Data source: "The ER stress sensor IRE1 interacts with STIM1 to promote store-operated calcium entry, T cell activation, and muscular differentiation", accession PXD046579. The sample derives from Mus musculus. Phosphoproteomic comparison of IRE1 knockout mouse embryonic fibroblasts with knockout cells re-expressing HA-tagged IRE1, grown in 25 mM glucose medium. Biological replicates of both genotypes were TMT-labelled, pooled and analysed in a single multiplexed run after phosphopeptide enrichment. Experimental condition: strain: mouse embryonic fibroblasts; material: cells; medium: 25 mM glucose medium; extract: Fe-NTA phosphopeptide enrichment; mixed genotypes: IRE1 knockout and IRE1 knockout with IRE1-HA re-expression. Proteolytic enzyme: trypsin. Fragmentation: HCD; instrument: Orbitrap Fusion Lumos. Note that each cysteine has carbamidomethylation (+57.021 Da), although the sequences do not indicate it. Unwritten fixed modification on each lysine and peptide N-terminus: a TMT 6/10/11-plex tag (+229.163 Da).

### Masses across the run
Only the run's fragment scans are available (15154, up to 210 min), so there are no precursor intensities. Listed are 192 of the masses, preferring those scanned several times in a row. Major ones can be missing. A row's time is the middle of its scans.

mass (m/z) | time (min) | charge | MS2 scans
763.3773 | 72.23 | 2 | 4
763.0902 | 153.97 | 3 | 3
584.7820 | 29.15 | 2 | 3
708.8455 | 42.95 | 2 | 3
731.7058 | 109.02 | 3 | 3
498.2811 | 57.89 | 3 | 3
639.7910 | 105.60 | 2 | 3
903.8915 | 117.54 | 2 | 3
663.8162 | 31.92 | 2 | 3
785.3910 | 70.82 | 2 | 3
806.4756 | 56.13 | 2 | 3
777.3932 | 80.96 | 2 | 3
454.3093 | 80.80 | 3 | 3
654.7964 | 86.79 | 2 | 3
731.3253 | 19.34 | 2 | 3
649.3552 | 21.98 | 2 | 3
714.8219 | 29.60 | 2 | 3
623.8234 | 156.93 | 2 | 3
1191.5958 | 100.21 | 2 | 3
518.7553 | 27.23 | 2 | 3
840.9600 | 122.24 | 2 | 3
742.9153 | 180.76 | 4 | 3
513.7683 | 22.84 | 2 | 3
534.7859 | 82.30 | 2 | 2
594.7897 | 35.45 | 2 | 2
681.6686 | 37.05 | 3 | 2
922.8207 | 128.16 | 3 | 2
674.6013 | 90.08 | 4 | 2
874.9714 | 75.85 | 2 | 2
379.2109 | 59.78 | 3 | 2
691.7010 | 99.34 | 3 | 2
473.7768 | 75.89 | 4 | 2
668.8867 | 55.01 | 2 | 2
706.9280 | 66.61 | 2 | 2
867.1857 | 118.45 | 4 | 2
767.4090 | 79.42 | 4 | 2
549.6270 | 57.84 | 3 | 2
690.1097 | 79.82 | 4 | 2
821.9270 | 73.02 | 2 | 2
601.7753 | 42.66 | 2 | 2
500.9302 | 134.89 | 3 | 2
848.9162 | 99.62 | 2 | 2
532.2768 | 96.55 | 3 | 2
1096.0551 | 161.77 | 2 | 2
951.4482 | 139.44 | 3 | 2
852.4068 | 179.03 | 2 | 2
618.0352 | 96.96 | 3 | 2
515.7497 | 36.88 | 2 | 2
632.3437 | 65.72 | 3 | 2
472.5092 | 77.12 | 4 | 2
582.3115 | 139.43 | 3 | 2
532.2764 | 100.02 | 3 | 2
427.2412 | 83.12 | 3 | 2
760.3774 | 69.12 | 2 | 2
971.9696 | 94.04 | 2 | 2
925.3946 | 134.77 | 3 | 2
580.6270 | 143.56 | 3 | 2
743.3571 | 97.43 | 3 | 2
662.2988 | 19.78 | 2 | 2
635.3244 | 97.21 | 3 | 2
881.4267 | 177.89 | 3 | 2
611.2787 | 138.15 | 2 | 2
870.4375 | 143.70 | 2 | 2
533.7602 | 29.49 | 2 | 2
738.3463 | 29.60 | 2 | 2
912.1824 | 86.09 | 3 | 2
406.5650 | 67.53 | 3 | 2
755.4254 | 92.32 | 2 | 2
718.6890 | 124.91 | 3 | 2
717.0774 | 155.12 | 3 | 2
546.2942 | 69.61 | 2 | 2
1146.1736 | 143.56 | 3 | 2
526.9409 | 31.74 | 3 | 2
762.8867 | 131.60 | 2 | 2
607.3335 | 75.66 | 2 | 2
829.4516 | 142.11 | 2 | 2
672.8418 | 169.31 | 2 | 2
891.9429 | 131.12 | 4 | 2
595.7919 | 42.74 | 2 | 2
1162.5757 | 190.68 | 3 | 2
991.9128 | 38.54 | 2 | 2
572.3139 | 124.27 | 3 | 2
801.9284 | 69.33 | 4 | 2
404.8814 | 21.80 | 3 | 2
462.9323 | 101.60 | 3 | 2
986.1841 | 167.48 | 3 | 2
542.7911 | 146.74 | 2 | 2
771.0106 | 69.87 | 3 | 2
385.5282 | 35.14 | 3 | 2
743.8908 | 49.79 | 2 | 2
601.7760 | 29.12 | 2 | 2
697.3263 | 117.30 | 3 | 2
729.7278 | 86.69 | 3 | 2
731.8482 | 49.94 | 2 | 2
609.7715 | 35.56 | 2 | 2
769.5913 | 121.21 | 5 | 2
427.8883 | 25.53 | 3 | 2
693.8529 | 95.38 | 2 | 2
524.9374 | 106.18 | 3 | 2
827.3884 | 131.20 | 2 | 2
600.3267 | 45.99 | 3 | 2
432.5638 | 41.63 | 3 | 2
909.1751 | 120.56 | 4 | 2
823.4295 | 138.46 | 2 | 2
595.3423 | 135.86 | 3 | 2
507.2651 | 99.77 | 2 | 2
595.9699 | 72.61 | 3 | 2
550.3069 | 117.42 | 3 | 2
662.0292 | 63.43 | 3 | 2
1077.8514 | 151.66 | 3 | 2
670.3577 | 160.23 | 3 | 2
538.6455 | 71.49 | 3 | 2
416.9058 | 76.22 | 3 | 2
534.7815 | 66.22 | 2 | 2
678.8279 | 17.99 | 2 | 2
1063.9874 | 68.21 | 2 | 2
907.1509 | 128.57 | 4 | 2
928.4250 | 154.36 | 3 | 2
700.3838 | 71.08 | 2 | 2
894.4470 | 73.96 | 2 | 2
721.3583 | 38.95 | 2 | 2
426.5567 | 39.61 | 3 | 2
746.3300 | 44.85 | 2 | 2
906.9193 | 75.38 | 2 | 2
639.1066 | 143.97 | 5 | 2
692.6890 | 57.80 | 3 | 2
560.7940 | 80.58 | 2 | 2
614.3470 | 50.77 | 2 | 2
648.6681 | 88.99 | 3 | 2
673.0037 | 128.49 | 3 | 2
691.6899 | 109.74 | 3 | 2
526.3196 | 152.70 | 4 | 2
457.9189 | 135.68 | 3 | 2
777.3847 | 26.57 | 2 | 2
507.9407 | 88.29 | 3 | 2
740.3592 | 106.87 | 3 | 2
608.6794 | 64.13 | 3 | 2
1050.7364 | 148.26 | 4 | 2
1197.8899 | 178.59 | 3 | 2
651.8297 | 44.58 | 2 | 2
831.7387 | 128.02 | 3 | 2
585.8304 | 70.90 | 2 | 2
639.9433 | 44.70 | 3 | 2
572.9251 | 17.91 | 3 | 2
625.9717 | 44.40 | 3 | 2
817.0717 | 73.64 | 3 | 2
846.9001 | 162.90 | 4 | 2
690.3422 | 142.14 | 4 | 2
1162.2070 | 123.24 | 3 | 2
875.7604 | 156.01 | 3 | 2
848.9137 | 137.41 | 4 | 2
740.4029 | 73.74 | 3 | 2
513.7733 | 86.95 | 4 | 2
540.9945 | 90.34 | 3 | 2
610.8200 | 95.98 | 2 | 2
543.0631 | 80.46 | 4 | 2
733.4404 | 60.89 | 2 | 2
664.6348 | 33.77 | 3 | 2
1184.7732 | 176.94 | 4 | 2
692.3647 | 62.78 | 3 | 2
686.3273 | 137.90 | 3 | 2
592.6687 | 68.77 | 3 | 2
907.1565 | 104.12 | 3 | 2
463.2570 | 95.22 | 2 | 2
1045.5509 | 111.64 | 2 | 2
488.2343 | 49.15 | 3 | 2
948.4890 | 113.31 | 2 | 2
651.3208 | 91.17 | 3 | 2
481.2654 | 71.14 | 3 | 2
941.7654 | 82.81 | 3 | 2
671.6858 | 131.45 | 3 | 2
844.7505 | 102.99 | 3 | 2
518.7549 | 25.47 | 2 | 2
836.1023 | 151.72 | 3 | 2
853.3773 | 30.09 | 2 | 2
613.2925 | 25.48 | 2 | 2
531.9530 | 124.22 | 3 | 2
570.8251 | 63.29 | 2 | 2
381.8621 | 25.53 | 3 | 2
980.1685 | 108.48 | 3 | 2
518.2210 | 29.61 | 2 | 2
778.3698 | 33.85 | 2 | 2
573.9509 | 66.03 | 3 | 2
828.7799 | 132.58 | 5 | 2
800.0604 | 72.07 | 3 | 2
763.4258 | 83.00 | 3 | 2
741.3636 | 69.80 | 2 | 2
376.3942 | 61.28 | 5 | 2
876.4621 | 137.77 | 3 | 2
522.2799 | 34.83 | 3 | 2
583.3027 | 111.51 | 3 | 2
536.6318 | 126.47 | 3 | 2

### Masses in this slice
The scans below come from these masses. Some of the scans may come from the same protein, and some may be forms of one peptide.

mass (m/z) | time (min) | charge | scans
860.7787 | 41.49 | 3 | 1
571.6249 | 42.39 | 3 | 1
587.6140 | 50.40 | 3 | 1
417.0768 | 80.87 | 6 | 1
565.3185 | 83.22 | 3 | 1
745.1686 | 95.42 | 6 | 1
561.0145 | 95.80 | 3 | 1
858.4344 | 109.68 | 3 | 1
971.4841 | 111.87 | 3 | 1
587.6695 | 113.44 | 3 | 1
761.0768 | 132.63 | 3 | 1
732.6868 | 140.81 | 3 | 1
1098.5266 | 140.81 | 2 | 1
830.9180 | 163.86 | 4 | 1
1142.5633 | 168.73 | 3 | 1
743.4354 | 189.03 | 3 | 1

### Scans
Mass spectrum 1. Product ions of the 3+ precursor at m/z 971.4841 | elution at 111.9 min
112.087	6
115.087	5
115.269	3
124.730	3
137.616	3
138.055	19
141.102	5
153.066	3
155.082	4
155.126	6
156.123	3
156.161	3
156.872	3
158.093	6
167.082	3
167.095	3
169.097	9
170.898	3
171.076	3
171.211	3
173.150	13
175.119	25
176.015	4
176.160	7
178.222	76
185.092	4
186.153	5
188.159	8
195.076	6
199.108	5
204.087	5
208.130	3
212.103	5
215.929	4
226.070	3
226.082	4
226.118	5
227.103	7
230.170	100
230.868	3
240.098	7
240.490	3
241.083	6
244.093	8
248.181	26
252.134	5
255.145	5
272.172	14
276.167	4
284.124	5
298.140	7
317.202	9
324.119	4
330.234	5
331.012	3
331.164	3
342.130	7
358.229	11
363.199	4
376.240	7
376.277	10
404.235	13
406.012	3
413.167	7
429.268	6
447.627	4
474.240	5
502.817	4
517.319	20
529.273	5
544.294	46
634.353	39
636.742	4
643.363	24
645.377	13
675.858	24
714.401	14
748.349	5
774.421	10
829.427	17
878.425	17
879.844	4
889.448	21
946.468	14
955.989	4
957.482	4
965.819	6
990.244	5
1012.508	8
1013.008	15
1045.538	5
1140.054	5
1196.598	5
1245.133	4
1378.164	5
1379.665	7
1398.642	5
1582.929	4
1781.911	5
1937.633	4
Fragment matches: 175.119 = y1 +R, 276.167 = y2 +T, 363.199 = y3 +S, 634.353 = y6 +SLA, 878.425 = y8 +ED, 675.858 = y10++ +KD, 1012.508 = y17++, 317.202 = b1 +S, 404.235 = b2 +S, 517.319 = b3 +I, 645.377 = b4 +Q, 774.421 = b5 +E, 889.448 = b6 +D, 946.468 = b7 +G, 1045.538 = b8 +V, 1140.054 = b17++, 158.093 = y1-NH3, 376.240 = a2, 965.819 = parent-NH3+++, 112.087 = imm. R-NH3, 230.170 = intact tag, 1013.008 = y17++ isotope
Possible sequences:
  SSIQEDGVSEVSDKDEDSLASTR: 0.99
Source protein: tRNA methyltransferase 10 homolog C (Trmt10c, Q3UFY8)

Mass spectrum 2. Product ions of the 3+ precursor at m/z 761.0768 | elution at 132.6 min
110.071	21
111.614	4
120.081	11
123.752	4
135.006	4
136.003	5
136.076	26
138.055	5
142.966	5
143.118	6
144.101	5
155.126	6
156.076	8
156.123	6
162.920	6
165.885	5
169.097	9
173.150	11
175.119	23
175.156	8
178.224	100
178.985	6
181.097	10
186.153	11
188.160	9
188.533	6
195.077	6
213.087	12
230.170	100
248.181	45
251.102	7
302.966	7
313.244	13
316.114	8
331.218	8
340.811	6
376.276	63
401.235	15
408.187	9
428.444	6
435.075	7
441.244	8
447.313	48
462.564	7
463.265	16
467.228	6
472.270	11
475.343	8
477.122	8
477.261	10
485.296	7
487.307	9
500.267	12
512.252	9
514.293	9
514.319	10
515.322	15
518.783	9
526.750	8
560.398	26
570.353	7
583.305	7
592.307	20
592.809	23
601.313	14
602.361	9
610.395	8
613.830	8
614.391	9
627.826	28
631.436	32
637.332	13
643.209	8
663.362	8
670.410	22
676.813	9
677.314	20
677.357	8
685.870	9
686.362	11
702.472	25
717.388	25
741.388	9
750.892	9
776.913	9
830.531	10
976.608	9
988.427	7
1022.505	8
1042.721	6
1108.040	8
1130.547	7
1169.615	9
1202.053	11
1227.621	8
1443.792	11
Fragment matches: 376.276 = y1 +K, 447.313 = y2 +A, 560.398 = y3 +L, 631.436 = y4 +A, 702.472 = y5 +A, 830.531 = y6 +Q, 408.187 = b4++, 676.813 = b9++, 602.361 = b3-H3PO4, 717.388 = b4-H3PO4, 477.261 = b6-H3PO4++, 592.307 = b8-H3PO4++, 627.826 = b9-H3PO4++, 677.357 = b10-H3PO4++, 741.388 = b11-H3PO4++, 776.913 = b12-H3PO4++, 467.228 = internal VHTE, 110.071 = imm. H, 120.081 = imm. F, 230.170 = intact tag, 592.809 = b8-H3PO4++ isotope
Possible sequences:
  FRS[+79.9663]DVHTEAVQAALAK: 0.99
Source protein: Disco interacting protein 2 homolog A (Dip2a, D3Z7D3)

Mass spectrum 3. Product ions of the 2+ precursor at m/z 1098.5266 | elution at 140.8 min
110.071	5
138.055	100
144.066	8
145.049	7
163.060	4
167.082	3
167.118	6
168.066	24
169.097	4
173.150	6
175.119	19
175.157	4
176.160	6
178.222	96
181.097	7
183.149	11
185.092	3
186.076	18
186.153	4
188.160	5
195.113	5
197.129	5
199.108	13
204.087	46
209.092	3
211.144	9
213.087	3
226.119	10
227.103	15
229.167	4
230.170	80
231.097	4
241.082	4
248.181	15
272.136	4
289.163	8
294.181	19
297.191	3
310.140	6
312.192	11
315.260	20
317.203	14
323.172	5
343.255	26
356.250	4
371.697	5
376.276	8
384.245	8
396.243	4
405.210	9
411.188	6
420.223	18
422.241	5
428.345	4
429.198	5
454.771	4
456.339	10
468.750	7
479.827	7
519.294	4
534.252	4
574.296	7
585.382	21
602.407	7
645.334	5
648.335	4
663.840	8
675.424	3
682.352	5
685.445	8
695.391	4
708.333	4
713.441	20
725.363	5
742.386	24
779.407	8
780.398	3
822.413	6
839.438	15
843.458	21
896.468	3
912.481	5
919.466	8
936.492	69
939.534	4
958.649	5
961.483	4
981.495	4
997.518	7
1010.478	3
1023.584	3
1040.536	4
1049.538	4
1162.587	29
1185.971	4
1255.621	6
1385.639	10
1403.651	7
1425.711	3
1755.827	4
Fragment matches: 175.119 = y1 +R, 405.210 = y3 +TE, 534.252 = y4 +E, 843.458 = y7 +PVI, 343.255 = b1 +I, 456.339 = b2 +I, 585.382 = b3 +E, 713.441 = b4 +Q, 939.534 = b6 +PE, 912.481 = y8-H3PO4, 1385.639 = y12-H3PO4, 1755.827 = y15-H3PO4, 1255.621 = b9-H3PO4, 315.260 = a1, 428.345 = a2, 685.445 = a4, 1049.538 = parent-H3PO4++, 230.170 = intact tag
Possible sequences:
  IIEQPECSS[+79.9663]PVIETER: 0.95
Source protein: AP-4 complex subunit epsilon-1 (Ap4e1, Q80V94)

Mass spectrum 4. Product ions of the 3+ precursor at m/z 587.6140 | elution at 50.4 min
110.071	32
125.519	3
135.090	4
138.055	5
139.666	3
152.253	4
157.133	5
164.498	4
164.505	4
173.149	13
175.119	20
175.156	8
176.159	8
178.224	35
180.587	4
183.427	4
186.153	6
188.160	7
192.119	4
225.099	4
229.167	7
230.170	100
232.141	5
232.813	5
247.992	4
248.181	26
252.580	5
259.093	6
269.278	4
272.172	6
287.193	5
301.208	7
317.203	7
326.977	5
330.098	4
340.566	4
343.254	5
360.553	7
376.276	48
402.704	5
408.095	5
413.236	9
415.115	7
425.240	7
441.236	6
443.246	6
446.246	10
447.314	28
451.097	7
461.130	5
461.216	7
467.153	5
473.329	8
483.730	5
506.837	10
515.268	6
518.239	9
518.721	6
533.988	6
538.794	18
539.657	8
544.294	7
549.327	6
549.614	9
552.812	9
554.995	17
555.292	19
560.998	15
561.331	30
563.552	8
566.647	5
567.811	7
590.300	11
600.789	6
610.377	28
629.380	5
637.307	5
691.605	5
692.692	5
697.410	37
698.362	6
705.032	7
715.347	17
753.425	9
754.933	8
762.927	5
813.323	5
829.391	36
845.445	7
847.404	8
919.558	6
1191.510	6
Fragment matches: 376.276 = y1 +K, 447.314 = y2 +A, 610.377 = y3 +Y, 697.410 = y4 +S, 317.203 = b1 +S, 446.246 = b2 +E, 813.323 = b5 +S[+79.9663]AE, 515.268 = b3-H3PO4, 715.347 = b5-H3PO4, 829.391 = b6-H3PO4, 483.730 = b7-H3PO4++, 110.071 = imm. H, 230.170 = intact tag
Possible sequences:
  SES[+79.9663]AENHSYAK: 0.99
Source protein: Erbin (Erbin, Q80TH2)

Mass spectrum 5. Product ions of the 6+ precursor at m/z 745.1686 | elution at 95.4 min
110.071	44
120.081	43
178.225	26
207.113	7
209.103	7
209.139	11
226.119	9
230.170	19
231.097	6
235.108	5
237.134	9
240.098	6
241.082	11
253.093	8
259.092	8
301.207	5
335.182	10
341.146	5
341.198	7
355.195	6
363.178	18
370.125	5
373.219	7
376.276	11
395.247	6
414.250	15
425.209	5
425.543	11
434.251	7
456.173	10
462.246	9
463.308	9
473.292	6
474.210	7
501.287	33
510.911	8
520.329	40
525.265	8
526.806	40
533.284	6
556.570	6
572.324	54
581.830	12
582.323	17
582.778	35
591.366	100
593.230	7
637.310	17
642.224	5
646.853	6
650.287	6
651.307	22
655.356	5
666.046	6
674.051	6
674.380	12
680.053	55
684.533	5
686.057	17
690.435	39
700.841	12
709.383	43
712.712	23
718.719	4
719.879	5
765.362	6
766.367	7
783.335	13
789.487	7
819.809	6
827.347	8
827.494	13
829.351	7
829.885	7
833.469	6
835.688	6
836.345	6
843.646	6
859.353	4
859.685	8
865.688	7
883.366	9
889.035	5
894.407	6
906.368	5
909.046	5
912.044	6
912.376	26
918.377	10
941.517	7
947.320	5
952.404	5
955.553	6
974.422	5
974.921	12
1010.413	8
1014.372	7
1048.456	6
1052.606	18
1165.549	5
Fragment matches: 376.276 = y1 +K, 463.308 = y2 +S, 520.329 = y3 +G, 591.366 = y4 +A, 690.435 = y5 +V, 827.494 = y6 +H, 414.250 = y6++, 955.553 = y8 +GA, 1052.606 = y9 +P, 526.806 = y9++, 655.356 = y11++ +EQ, 719.879 = y12++ +E, 301.207 = b1 +A, 501.287 = b3 +AE, 572.324 = b4 +A, 709.383 = b5 +H, 355.195 = b5++, 525.265 = b8++ +PQD, 582.778 = b9++ +D, 651.307 = b10++ +H, 700.841 = b11++ +V, 765.362 = b12++ +E, 829.885 = b13++ +E, 894.407 = b14++ +E, 974.422 = b15++ +C, 836.345 = b19+++, 889.035 = b21+++ +SA, 581.830 = y10-H2O++, 582.323 = y10-NH3++, 473.292 = a3, 207.113 = internal SF-CO, 209.103 = internal AH, 209.139 = internal HV-CO, 226.119 = internal PQ, 231.097 = internal EE-CO, 235.108 = internal SF, 237.134 = internal HV, 241.082 = internal EE-H2O, 253.093 = internal DH, 259.092 = internal EE, 341.146 = internal PQD, 363.178 = internal HPQ, 456.173 = internal PQDD, 462.246 = internal PGAHV, 533.284 = internal PGAHVA, 593.230 = internal PQDDH, 110.071 = imm. H, 120.081 = imm. F, 230.170 = intact tag, 974.921 = b15++ isotope
Possible sequences:
  AAEAHPQDDHVEEECFHDCSASFEEEQPGAHVAGSK: 0.99
Source protein: Tetratricopeptide repeat protein 1 (Ttc1, Q91Z38)

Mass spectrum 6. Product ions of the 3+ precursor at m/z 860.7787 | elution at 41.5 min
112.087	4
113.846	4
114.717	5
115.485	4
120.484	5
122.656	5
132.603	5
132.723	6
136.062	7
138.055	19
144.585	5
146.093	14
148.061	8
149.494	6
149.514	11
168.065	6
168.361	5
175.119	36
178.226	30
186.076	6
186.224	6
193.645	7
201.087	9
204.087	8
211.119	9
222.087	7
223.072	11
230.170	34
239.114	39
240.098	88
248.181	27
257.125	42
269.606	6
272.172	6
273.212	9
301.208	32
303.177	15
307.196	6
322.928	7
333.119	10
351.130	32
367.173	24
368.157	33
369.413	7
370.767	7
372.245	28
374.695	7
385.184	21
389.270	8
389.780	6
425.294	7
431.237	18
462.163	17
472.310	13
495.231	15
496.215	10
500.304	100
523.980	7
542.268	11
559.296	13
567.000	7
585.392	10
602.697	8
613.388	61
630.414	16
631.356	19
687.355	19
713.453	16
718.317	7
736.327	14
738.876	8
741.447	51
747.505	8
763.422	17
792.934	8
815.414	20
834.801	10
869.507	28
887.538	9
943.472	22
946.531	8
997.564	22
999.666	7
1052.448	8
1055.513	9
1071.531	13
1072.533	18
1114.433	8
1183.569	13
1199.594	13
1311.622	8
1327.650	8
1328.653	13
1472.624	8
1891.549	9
Fragment matches: 175.119 = y1 +R, 303.177 = y2 +Q, 431.237 = y3 +Q, 559.296 = y4 +Q, 687.355 = y5 +Q, 815.414 = y6 +Q, 943.472 = y7 +Q, 1071.531 = y8 +Q, 1199.594 = y9 +Q, 1327.650 = y10 +Q, 301.208 = b1 +A, 372.245 = b2 +A, 500.304 = b3 +Q, 613.388 = b4 +L, 741.447 = b5 +Q, 869.507 = b6 +Q, 997.564 = b7 +Q, 542.268 = y4-NH3, 273.212 = a1, 472.310 = a3, 585.392 = a4, 713.453 = a5, 385.184 = internal QQQ, 112.087 = imm. R-NH3, 230.170 = intact tag, 1072.533 = y8 isotope, 1328.653 = y10 isotope
Possible sequences:
  AAQLQQQQQQQQQQQQQQR: 0.99
Source protein: Protein Shroom4 (Shroom4, Q1W617)

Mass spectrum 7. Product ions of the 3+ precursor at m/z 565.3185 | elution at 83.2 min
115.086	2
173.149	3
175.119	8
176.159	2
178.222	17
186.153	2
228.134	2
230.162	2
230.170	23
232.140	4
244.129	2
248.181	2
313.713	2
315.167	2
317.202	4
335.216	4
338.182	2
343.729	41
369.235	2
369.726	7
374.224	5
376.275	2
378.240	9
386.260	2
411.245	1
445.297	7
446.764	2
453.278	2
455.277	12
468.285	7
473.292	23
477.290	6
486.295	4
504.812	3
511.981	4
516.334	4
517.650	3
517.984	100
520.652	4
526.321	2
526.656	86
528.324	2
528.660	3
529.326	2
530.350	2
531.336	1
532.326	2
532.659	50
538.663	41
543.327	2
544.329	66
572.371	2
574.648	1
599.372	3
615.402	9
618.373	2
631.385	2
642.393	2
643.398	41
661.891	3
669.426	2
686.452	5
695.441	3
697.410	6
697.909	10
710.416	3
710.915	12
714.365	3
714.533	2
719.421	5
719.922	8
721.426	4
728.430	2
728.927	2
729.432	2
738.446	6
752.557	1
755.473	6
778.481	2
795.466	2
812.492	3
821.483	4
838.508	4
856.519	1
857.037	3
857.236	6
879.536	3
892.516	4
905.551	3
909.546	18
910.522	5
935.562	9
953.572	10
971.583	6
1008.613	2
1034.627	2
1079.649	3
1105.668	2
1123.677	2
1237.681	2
Fragment matches: 175.119 = y1 +R, 232.140 = y2 +G, 686.452 = y4 +PK, 343.729 = y4++, 317.202 = b1 +S, 374.224 = b2 +G, 473.292 = b3 +V, 544.329 = b4 +A, 643.398 = b5 +V, 572.371 = y3-NH3, 669.426 = y4-NH3, 335.216 = y4-NH3++, 755.473 = y5-H3PO4, 378.240 = y5-H3PO4++, 856.519 = y6-H3PO4, 953.572 = y7-H3PO4, 477.290 = y7-H3PO4++, 1123.677 = y9-H3PO4, 455.277 = b3-H2O, 526.321 = b4-H2O, 910.522 = b8-H3PO4, 445.297 = a3, 516.334 = a4, 615.402 = a5, 532.659 = parent-H3PO4+++, 228.134 = internal GVA, 230.170 = intact tag
Possible sequences:
  SGVAVPTS[+79.9663]PKGR: 0.98
Source protein: Programmed cell death protein 4 (Pdcd4, Q61823)

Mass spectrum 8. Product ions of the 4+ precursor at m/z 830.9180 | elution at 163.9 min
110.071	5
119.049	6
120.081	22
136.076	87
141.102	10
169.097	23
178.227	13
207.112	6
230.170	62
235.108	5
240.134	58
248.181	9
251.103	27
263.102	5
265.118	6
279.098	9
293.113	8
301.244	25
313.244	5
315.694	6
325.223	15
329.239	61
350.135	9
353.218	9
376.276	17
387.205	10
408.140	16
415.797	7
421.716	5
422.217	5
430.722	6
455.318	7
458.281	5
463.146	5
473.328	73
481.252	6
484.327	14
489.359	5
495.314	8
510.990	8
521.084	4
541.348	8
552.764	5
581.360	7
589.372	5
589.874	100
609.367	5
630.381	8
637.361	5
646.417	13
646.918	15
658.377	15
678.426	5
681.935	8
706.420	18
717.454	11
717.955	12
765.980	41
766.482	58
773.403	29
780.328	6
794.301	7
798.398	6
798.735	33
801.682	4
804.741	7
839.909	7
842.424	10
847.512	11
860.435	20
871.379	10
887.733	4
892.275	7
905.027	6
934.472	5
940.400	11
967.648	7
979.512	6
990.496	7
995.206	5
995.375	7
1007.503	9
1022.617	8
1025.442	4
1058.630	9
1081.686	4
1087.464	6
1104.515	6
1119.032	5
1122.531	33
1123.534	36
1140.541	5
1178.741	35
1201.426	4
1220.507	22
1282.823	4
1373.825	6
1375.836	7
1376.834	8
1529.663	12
Fragment matches: 376.276 = y1 +K, 473.328 = y2 +P, 415.797 = y3++ +K, 967.648 = y4 +H, 484.327 = y4++, 1081.686 = y5 +N, 541.348 = y5++, 1178.741 = y6 +P, 589.874 = y6++, 646.417 = y7++ +L, 681.935 = y8++ +A, 717.454 = y9++ +A, 765.980 = y10++ +P, 510.990 = y10+++, 847.512 = y11++ +Y, 905.027 = y12++ +D, 329.239 = b1 +V, 871.379 = b5, 1220.507 = b8 +SFD, 455.318 = y2-H2O, 581.360 = y6-NH3++, 495.314 = b3-H3PO4, 658.377 = b4-H3PO4, 773.403 = b5-H3PO4, 860.435 = b6-H3PO4, 940.400 = b6-H2O, 1007.503 = b7-H3PO4, 1087.464 = b7-H2O, 1122.531 = b8-H3PO4, 1529.663 = b11-H3PO4, 301.244 = a1, 141.102 = internal PA-CO, 169.097 = internal PA, 207.112 = internal SF-CO, 235.108 = internal SF, 240.134 = internal PAA, 251.103 = internal YD-CO, 263.102 = internal FD, 265.118 = internal YE-CO, 279.098 = internal YD, 293.113 = internal YE, 350.135 = internal DSF, 353.218 = internal PAAL, 408.140 = internal DYE, 609.367 = internal NHK, 706.420 = internal PNHK, 110.071 = imm. H, 120.081 = imm. F, 136.076 = imm. Y, 230.170 = intact tag, 646.918 = y7++ isotope, 717.955 = y9++ isotope, 766.482 = y10++ isotope, 1123.534 = b8-H3PO4 isotope
Possible sequences:
  VPS[+79.9663]YDSFDYEDYPAALPNHKPK: 0.99
Source protein: Protein C-ets-1 (Ets1, P27577)

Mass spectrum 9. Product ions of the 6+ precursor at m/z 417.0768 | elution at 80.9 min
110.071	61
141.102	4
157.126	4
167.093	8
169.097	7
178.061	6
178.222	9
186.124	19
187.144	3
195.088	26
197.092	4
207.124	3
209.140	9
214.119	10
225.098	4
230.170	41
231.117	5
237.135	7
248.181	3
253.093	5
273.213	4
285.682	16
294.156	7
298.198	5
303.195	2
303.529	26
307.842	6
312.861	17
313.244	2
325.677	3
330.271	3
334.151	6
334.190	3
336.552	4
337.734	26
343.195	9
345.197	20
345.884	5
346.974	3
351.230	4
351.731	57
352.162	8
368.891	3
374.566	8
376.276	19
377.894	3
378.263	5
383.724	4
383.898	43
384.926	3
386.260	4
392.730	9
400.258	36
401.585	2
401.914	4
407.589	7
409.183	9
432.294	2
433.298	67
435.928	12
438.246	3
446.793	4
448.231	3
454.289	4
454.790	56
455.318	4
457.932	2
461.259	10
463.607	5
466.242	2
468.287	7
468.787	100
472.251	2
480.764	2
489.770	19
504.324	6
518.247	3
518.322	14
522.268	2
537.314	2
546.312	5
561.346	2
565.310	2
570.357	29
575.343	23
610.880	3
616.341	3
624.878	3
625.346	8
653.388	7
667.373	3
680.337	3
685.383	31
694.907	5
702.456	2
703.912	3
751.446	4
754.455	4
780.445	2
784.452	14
Fragment matches: 376.276 = y1 +K, 433.298 = y2 +G, 570.357 = y3 +H, 285.682 = y3++, 685.383 = y4 +D, 343.195 = y4++, 784.452 = y5 +V, 392.730 = y5++, 461.259 = y6++ +H, 307.842 = y6+++, 489.770 = y7++ +G, 546.312 = y8++ +I, 625.346 = y10++ +GT, 345.197 = b1 +D, 702.456 = b2 +K, 351.731 = b2++, 400.258 = b3++ +P, 468.787 = b4++ +H, 312.861 = b4+++, 518.322 = b5++ +V, 345.884 = b5+++, 575.343 = b6++ +N, 383.898 = b6+++, 624.878 = b7++ +V, 653.388 = b8++ +G, 435.928 = b8+++, 703.912 = b9++ +T, 667.373 = y4-H2O, 334.190 = y4-H2O++, 383.724 = y5-H2O++, 480.764 = y7-H2O++, 616.341 = y10-H2O++, 694.907 = b9-H2O++, 751.446 = b10-H2O++, 780.445 = b11-NH3++, 167.093 = internal GH-CO, 186.124 = internal VN-CO, 195.088 = internal GH, 209.140 = internal HV-CO, 214.119 = internal VN, 225.098 = internal DH-CO, 237.135 = internal HV, 253.093 = internal DH, 294.156 = internal GHV, 352.162 = internal HVD, 409.183 = internal GHVD, 448.231 = internal PHVN, 455.318 = internal KP, 110.071 = imm. H, 230.170 = intact tag
Possible sequences:
  DKPHVNVGTIGHVDHGK: 0.99
Source protein: Elongation factor Tu, mitochondrial (Tufm, Q8BFR5)

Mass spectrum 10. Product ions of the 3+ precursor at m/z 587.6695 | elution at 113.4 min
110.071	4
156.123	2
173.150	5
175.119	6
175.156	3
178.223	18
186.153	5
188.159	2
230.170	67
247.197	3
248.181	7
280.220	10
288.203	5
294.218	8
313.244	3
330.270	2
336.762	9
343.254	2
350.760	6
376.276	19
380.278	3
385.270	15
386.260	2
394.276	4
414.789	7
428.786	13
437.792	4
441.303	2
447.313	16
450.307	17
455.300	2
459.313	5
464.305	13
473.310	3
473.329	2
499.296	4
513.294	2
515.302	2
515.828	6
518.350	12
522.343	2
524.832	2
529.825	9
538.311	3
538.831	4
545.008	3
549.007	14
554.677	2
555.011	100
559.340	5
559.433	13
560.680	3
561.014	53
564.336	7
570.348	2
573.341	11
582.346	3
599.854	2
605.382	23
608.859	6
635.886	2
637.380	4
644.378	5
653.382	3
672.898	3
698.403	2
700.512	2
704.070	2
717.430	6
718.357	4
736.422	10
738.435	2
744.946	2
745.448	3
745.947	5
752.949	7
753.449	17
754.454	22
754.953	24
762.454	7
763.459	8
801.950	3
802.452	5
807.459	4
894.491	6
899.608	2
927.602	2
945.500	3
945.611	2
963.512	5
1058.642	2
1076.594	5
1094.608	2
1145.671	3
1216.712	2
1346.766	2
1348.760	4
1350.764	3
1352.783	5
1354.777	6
Fragment matches: 376.276 = y1 +K, 447.313 = y2 +A, 518.350 = y3 +A, 605.382 = y4 +S, 736.422 = y5 +M, 807.459 = y6 +A, 894.491 = y7 +S, 294.218 = b1++ +K, 700.512 = b2 +L, 350.760 = b2++, 513.294 = b5++ +S[+79.9663]SA, 963.512 = y8-H3PO4, 1076.594 = y9-H3PO4, 385.270 = b3-H3PO4++, 428.786 = b4-H3PO4++, 927.602 = b5-H3PO4, 464.305 = b5-H3PO4++, 1058.642 = b6-H3PO4, 529.825 = b6-H3PO4++, 1145.671 = b7-H3PO4, 573.341 = b7-H3PO4++, 1216.712 = b8-H3PO4, 608.859 = b8-H3PO4++, 644.378 = b9-H3PO4++, 559.433 = a1, 555.011 = parent-H3PO4+++, 230.170 = intact tag
Possible sequences:
  KLS[+79.9663]SAMSAAK: 0.95
  KLSS[+79.9663]AMSAAK: 0.05
The peaks do not settle the modification site.
Source protein: Malate dehydrogenase, cytoplasmic (Mdh1, P14152)

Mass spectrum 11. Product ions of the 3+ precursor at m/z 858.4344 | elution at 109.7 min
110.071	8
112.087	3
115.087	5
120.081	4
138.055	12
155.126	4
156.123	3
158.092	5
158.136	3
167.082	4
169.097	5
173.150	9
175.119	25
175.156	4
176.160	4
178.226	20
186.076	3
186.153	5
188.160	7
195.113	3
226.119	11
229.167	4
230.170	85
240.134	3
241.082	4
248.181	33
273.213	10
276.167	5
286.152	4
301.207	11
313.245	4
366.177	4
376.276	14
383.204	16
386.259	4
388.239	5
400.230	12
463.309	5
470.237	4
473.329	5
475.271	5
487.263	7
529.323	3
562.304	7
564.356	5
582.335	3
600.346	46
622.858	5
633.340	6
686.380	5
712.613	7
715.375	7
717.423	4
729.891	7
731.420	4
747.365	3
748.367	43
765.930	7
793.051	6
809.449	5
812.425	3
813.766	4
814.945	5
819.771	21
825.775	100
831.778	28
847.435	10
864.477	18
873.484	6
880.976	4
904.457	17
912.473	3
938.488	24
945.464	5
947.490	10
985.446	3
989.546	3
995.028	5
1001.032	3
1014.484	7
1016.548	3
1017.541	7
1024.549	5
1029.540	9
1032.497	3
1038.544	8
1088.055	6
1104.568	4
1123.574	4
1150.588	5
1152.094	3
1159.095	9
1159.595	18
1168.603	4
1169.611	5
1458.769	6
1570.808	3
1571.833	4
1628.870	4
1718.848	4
Fragment matches: 175.119 = y1 +R, 400.230 = y3 +PQ, 487.263 = y4 +S, 600.346 = y5 +L, 715.375 = y6 +D, 945.464 = y8 +TE, 301.207 = b1 +A, 388.239 = b2 +S, 475.271 = b3 +S, 562.304 = b4 +S, 633.340 = b5 +A, 748.367 = b6 +D, 847.435 = b7 +V, 904.457 = b8 +G, 1017.541 = b9 +I, 1104.568 = b10 +S, 731.420 = b11++ +K, 158.092 = y1-NH3, 286.152 = y2-NH3, 383.204 = y3-NH3, 470.237 = y4-NH3, 582.335 = y5-H2O, 1014.484 = y9-H3PO4, 686.380 = y10-H3PO4++, 1458.769 = y11-H3PO4, 729.891 = y11-H3PO4++, 1628.870 = y13-H3PO4, 814.945 = y13-H3PO4++, 864.477 = y14-H3PO4++, 1001.032 = y17-H3PO4++, 1088.055 = y19-H3PO4++, 765.930 = b12-H3PO4++, 880.976 = b14-H3PO4++, 938.488 = b15-H3PO4++, 995.028 = b16-H3PO4++, 1038.544 = b17-H3PO4++, 273.213 = a1, 989.546 = a9, 825.775 = parent-H3PO4+++, 226.119 = internal PQ, 112.087 = imm. R-NH3, 230.170 = intact tag
Possible sequences:
  ASSSADVGISKS[+79.9663]TEDLSPQR: 0.98
Source protein: Erbin (Erbin, Q80TH2)

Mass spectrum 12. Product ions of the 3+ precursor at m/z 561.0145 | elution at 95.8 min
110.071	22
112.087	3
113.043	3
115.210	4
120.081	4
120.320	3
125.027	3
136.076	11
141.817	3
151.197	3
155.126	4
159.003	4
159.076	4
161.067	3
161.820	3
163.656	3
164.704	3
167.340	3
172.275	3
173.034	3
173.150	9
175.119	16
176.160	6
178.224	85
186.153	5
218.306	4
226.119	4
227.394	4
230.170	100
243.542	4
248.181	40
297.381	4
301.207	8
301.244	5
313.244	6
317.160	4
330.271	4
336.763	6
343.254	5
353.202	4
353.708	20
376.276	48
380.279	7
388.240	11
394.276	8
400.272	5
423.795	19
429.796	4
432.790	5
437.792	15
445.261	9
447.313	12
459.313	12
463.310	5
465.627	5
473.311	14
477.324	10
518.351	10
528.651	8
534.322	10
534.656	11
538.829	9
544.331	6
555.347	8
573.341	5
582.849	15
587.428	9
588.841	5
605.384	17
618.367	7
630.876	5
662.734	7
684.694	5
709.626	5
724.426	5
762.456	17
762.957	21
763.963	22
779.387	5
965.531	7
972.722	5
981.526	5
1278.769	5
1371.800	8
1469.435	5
Compared with scan 10, the neutral mass is about 79.96 Da lighter. Shared peaks include scan 10's y1, y2, y3 and y4. Moved by the same mass, divided by the ion's charge: that scan's b5++ to 473.311.
Fragment matches: 376.276 = y1 +K, 447.313 = y2 +A, 518.351 = y3 +A, 605.384 = y4 +S, 981.526 = y8, 587.428 = b1 +K, 394.276 = b3++ +LS, 437.792 = b4++ +S, 473.311 = b5++ +A, 538.829 = b6++ +M, 573.341 = b7-H2O++, 230.170 = intact tag
Possible sequences:
  KLSSAMSAAK: 0.99
Source protein: Malate dehydrogenase, cytoplasmic (Mdh1, P14152)

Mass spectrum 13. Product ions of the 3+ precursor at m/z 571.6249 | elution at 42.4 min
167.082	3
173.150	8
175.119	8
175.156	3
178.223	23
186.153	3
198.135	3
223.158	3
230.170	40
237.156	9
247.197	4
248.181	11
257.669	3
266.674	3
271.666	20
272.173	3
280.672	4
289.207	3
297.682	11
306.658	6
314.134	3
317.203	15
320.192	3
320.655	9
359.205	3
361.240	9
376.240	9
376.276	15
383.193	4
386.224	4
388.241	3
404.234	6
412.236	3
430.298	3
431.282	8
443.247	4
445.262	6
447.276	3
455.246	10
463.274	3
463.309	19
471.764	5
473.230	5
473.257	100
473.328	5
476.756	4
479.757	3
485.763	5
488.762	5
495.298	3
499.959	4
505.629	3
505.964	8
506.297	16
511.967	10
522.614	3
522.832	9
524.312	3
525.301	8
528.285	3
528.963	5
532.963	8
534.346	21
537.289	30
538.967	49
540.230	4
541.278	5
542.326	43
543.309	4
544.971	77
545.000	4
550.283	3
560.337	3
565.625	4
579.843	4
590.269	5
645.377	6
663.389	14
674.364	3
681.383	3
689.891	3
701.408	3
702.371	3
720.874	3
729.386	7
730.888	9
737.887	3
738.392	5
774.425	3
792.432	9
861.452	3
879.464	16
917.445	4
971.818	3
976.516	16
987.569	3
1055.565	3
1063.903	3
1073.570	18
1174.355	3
Fragment matches: 376.276 = y1 +K, 463.309 = y2 +S, 534.346 = y3 +A, 663.389 = y4 +E, 792.432 = y5 +E, 879.464 = y6 +S, 976.516 = y7 +P, 488.762 = y7++, 1073.570 = y8 +P, 537.289 = y8++, 317.203 = b1 +S, 237.156 = b2++ +R, 320.655 = b3++ +S[+79.9663], 590.269 = b8++, 645.377 = y4-H2O, 774.425 = y5-H2O, 861.452 = y6-H2O, 479.757 = y7-H2O++, 1055.565 = y8-H2O, 528.285 = y8-H2O++, 542.326 = b3-H3PO4, 271.666 = b3-H3PO4++, 320.192 = b4-H3PO4++, 412.236 = b6-H3PO4++, 476.756 = b7-H3PO4++, 541.278 = b8-H3PO4++, 289.207 = a1, 538.967 = parent-H3PO4+++, 565.625 = parent-H2O+++, 314.134 = internal PSE, 540.230 = internal PPSEE, 230.170 = intact tag
Possible sequences:
  SRS[+79.9663]PPSEEASK: 0.99
Source protein: Protein FRA10AC1 homolog (Fra10ac1, Q8BP78)

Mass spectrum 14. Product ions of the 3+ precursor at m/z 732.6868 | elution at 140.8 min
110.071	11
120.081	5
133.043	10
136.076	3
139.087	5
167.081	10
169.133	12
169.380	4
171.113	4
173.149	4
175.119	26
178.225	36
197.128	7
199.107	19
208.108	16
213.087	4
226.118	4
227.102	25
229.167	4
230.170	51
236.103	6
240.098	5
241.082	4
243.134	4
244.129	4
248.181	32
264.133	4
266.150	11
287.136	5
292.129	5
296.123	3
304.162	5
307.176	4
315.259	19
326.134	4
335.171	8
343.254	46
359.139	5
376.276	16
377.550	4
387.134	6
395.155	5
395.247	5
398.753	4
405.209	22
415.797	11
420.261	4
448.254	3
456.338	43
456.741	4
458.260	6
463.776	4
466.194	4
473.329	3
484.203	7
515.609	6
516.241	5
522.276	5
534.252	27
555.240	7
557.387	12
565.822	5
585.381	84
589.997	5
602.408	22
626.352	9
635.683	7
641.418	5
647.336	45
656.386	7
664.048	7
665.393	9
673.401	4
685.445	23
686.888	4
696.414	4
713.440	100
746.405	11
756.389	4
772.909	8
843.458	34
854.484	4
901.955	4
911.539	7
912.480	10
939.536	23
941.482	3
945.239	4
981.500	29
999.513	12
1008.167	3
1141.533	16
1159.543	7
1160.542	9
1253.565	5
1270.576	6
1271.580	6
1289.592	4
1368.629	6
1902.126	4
Same neutral mass as scan 3, in a different charge state and at about the same time. Shared peaks include that scan's b2, b3, b4, b6, y1, y3, y4 and y7.
Fragment matches: 175.119 = y1 +R, 304.162 = y2 +E, 405.209 = y3 +T, 534.252 = y4 +E, 647.336 = y5 +I, 746.405 = y6 +V, 843.458 = y7 +P, 343.254 = b1 +I, 456.338 = b2 +I, 585.381 = b3 +E, 713.440 = b4 +Q, 939.536 = b6 +PE, 287.136 = y2-NH3, 516.241 = y4-H2O, 912.480 = y8-H3PO4, 456.741 = y8-H3PO4++, 999.513 = y9-H3PO4, 1159.543 = y10-H3PO4, 696.414 = b4-NH3, 315.259 = a1, 557.387 = a3, 685.445 = a4, 911.539 = a6, 169.133 = internal PV-CO, 197.128 = internal PV, 199.107 = internal PE-CO, 226.118 = internal QP, 227.102 = internal PE, 243.134 = internal IE, 387.134 = internal PEC, 484.203 = internal EQPE, 133.043 = imm. C(cam), 230.170 = intact tag, 1160.542 = y10-H3PO4 isotope
Possible sequences:
  IIEQPECSS[+79.9663]PVIETER: 0.98
Source protein: AP-4 complex subunit epsilon-1 (Ap4e1, Q80V94)

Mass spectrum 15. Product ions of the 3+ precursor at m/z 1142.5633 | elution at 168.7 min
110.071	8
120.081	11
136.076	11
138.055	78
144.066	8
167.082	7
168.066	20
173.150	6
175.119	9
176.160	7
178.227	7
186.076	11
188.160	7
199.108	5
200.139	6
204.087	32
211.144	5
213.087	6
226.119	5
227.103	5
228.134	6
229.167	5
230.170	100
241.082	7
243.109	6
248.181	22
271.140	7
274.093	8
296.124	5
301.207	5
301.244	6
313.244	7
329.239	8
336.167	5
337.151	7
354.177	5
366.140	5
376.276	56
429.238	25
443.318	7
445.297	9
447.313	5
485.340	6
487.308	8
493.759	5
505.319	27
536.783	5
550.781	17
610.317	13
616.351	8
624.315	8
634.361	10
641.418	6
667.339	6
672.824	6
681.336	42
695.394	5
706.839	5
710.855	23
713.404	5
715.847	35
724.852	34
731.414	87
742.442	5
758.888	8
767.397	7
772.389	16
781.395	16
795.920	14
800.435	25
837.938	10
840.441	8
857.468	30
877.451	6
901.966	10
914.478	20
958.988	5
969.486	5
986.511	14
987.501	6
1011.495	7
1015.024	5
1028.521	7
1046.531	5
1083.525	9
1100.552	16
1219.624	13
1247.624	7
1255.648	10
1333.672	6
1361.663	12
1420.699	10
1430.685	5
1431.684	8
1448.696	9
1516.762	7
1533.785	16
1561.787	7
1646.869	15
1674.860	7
Fragment matches: 376.276 = y1 +K, 505.319 = y2 +E, 634.361 = y3 +E, 731.414 = y4 +P, 329.239 = b1 +V, 485.340 = b2 +R, 742.442 = b4 +QE, 857.468 = b5 +D, 429.238 = b5++, 986.511 = b6 +E, 493.759 = b6++, 1100.552 = b7 +N, 550.781 = b7++, 1247.624 = b8 +F, 624.315 = b8++, 1361.663 = b9 +N, 681.336 = b9++, 1448.696 = b10 +S, 724.852 = b10++, 1561.787 = b11 +L, 781.395 = b11++, 1674.860 = b12 +L, 837.938 = b12++, 901.966 = b13++ +Q, 958.988 = b14++ +N, 987.501 = b15++ +G, 487.308 = y2-H2O, 616.351 = y3-H2O, 713.404 = y4-H2O, 800.435 = y5-H3PO4, 914.478 = y6-H3PO4, 1028.521 = y7-H3PO4, 1255.648 = y9-H3PO4, 840.441 = b5-NH3, 969.486 = b6-NH3, 1083.525 = b7-NH3, 672.824 = b9-NH3++, 1430.685 = b10-H2O, 715.847 = b10-H2O++, 772.389 = b11-H2O++, 301.244 = a1, 1219.624 = a8, 1333.672 = a9, 1420.699 = a10, 1533.785 = a11, 1646.869 = a12, 199.108 = internal PE-CO, 200.139 = internal NL-CO, 227.103 = internal PE, 228.134 = internal NL, 243.109 = internal QN, 271.140 = internal NGV, 120.081 = imm. F, 230.170 = intact tag, 1431.684 = b10-H2O isotope
Possible sequences:
  VRQEDENFNSLLQNGVNLNNS[+79.9663]PEEK: 0.99
Source protein: Erbin (Erbin, Q80TH2)

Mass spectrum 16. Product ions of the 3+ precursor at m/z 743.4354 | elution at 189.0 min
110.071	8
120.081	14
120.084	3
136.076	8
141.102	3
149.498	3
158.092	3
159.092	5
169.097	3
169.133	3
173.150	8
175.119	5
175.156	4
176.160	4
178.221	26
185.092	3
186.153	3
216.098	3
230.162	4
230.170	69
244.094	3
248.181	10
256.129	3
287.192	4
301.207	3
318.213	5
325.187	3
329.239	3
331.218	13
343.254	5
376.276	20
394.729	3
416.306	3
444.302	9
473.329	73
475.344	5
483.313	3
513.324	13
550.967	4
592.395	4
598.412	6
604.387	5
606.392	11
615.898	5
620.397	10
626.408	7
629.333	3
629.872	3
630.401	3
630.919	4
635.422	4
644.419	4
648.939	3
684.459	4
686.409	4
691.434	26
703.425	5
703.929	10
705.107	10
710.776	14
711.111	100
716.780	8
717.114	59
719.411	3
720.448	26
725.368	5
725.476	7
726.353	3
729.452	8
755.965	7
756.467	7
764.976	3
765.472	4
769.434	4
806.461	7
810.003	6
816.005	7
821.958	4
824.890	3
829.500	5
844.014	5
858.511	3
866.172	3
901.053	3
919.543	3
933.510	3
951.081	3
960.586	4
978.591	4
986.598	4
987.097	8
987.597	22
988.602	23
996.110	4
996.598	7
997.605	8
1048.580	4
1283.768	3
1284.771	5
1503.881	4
Fragment matches: 376.276 = y1 +K, 473.329 = y2 +P, 620.397 = y3 +F, 691.434 = y4 +A, 806.461 = y5 +D, 919.543 = y6 +L, 1048.580 = y7 +E, 703.425 = y8++ +K, 331.218 = b1 +T, 444.302 = b2 +L, 769.434 = b9++, 394.729 = y5-H2O++, 844.014 = y11-H3PO4++, 513.324 = b3-H3PO4, 626.408 = b4-H3PO4, 725.476 = b5-H3PO4, 606.392 = b7-H3PO4++, 720.448 = b9-H3PO4++, 755.965 = b10-H3PO4++, 829.500 = b11-H3PO4++, 416.306 = a2, 710.776 = parent-H3PO4+++, 120.081 = imm. F, 230.170 = intact tag, 756.467 = b10-H3PO4++ isotope
Possible sequences:
  TLS[+79.9663]LVKELDAFPK: 0.99
Source protein: Endoplasmic reticulum-Golgi intermediate compartment protein 2 (Ergic2, Q9CR89)

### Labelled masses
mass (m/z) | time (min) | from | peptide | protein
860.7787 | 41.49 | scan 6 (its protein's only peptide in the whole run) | AAQLQQQQQQQQQQQQQQR | Shroom4 (rests on one peptide)
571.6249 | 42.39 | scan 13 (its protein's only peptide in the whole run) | SRS[+79.9663]PPSEEASK | Fra10ac1 (rests on one peptide)
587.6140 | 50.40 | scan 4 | SES[+79.9663]AENHSYAK | Erbin
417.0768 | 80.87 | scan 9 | DKPHVNVGTIGHVDHGK | Tufm
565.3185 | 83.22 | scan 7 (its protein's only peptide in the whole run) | SGVAVPTS[+79.9663]PKGR | Pdcd4 (rests on one peptide)
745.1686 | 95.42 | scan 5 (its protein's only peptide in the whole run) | AAEAHPQDDHVEEECFHDCSASFEEEQPGAHVAGSK | Ttc1 (rests on one peptide)
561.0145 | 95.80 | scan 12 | KLSSAMSAAK | Mdh1
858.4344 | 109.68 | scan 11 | ASSSADVGISKS[+79.9663]TEDLSPQR | Erbin
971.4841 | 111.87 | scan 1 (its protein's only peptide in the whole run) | SSIQEDGVSEVSDKDEDSLASTR | Trmt10c (rests on one peptide)
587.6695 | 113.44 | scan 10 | KLS[+79.9663]SAMSAAK (site uncertain) | Mdh1
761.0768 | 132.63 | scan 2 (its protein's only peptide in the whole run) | FRS[+79.9663]DVHTEAVQAALAK | Dip2a (rests on one peptide)
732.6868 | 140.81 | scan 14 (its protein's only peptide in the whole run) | IIEQPECSS[+79.9663]PVIETER | Ap4e1 (rests on one peptide)
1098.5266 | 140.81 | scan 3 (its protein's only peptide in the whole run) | IIEQPECSS[+79.9663]PVIETER | Ap4e1 (rests on one peptide)
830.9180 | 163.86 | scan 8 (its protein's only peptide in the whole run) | VPS[+79.9663]YDSFDYEDYPAALPNHKPK | Ets1 (rests on one peptide)
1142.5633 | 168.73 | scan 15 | VRQEDENFNSLLQNGVNLNNS[+79.9663]PEEK | Erbin
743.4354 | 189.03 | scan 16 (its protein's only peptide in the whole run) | TLS[+79.9663]LVKELDAFPK | Ergic2 (rests on one peptide)

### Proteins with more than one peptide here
- Scans 4, 11 and 15: 3 peptides of Erbin (Erbin, Q80TH2). These scans cover residues 692-716, 838-857 and 1011-1021 of its 1402 residues.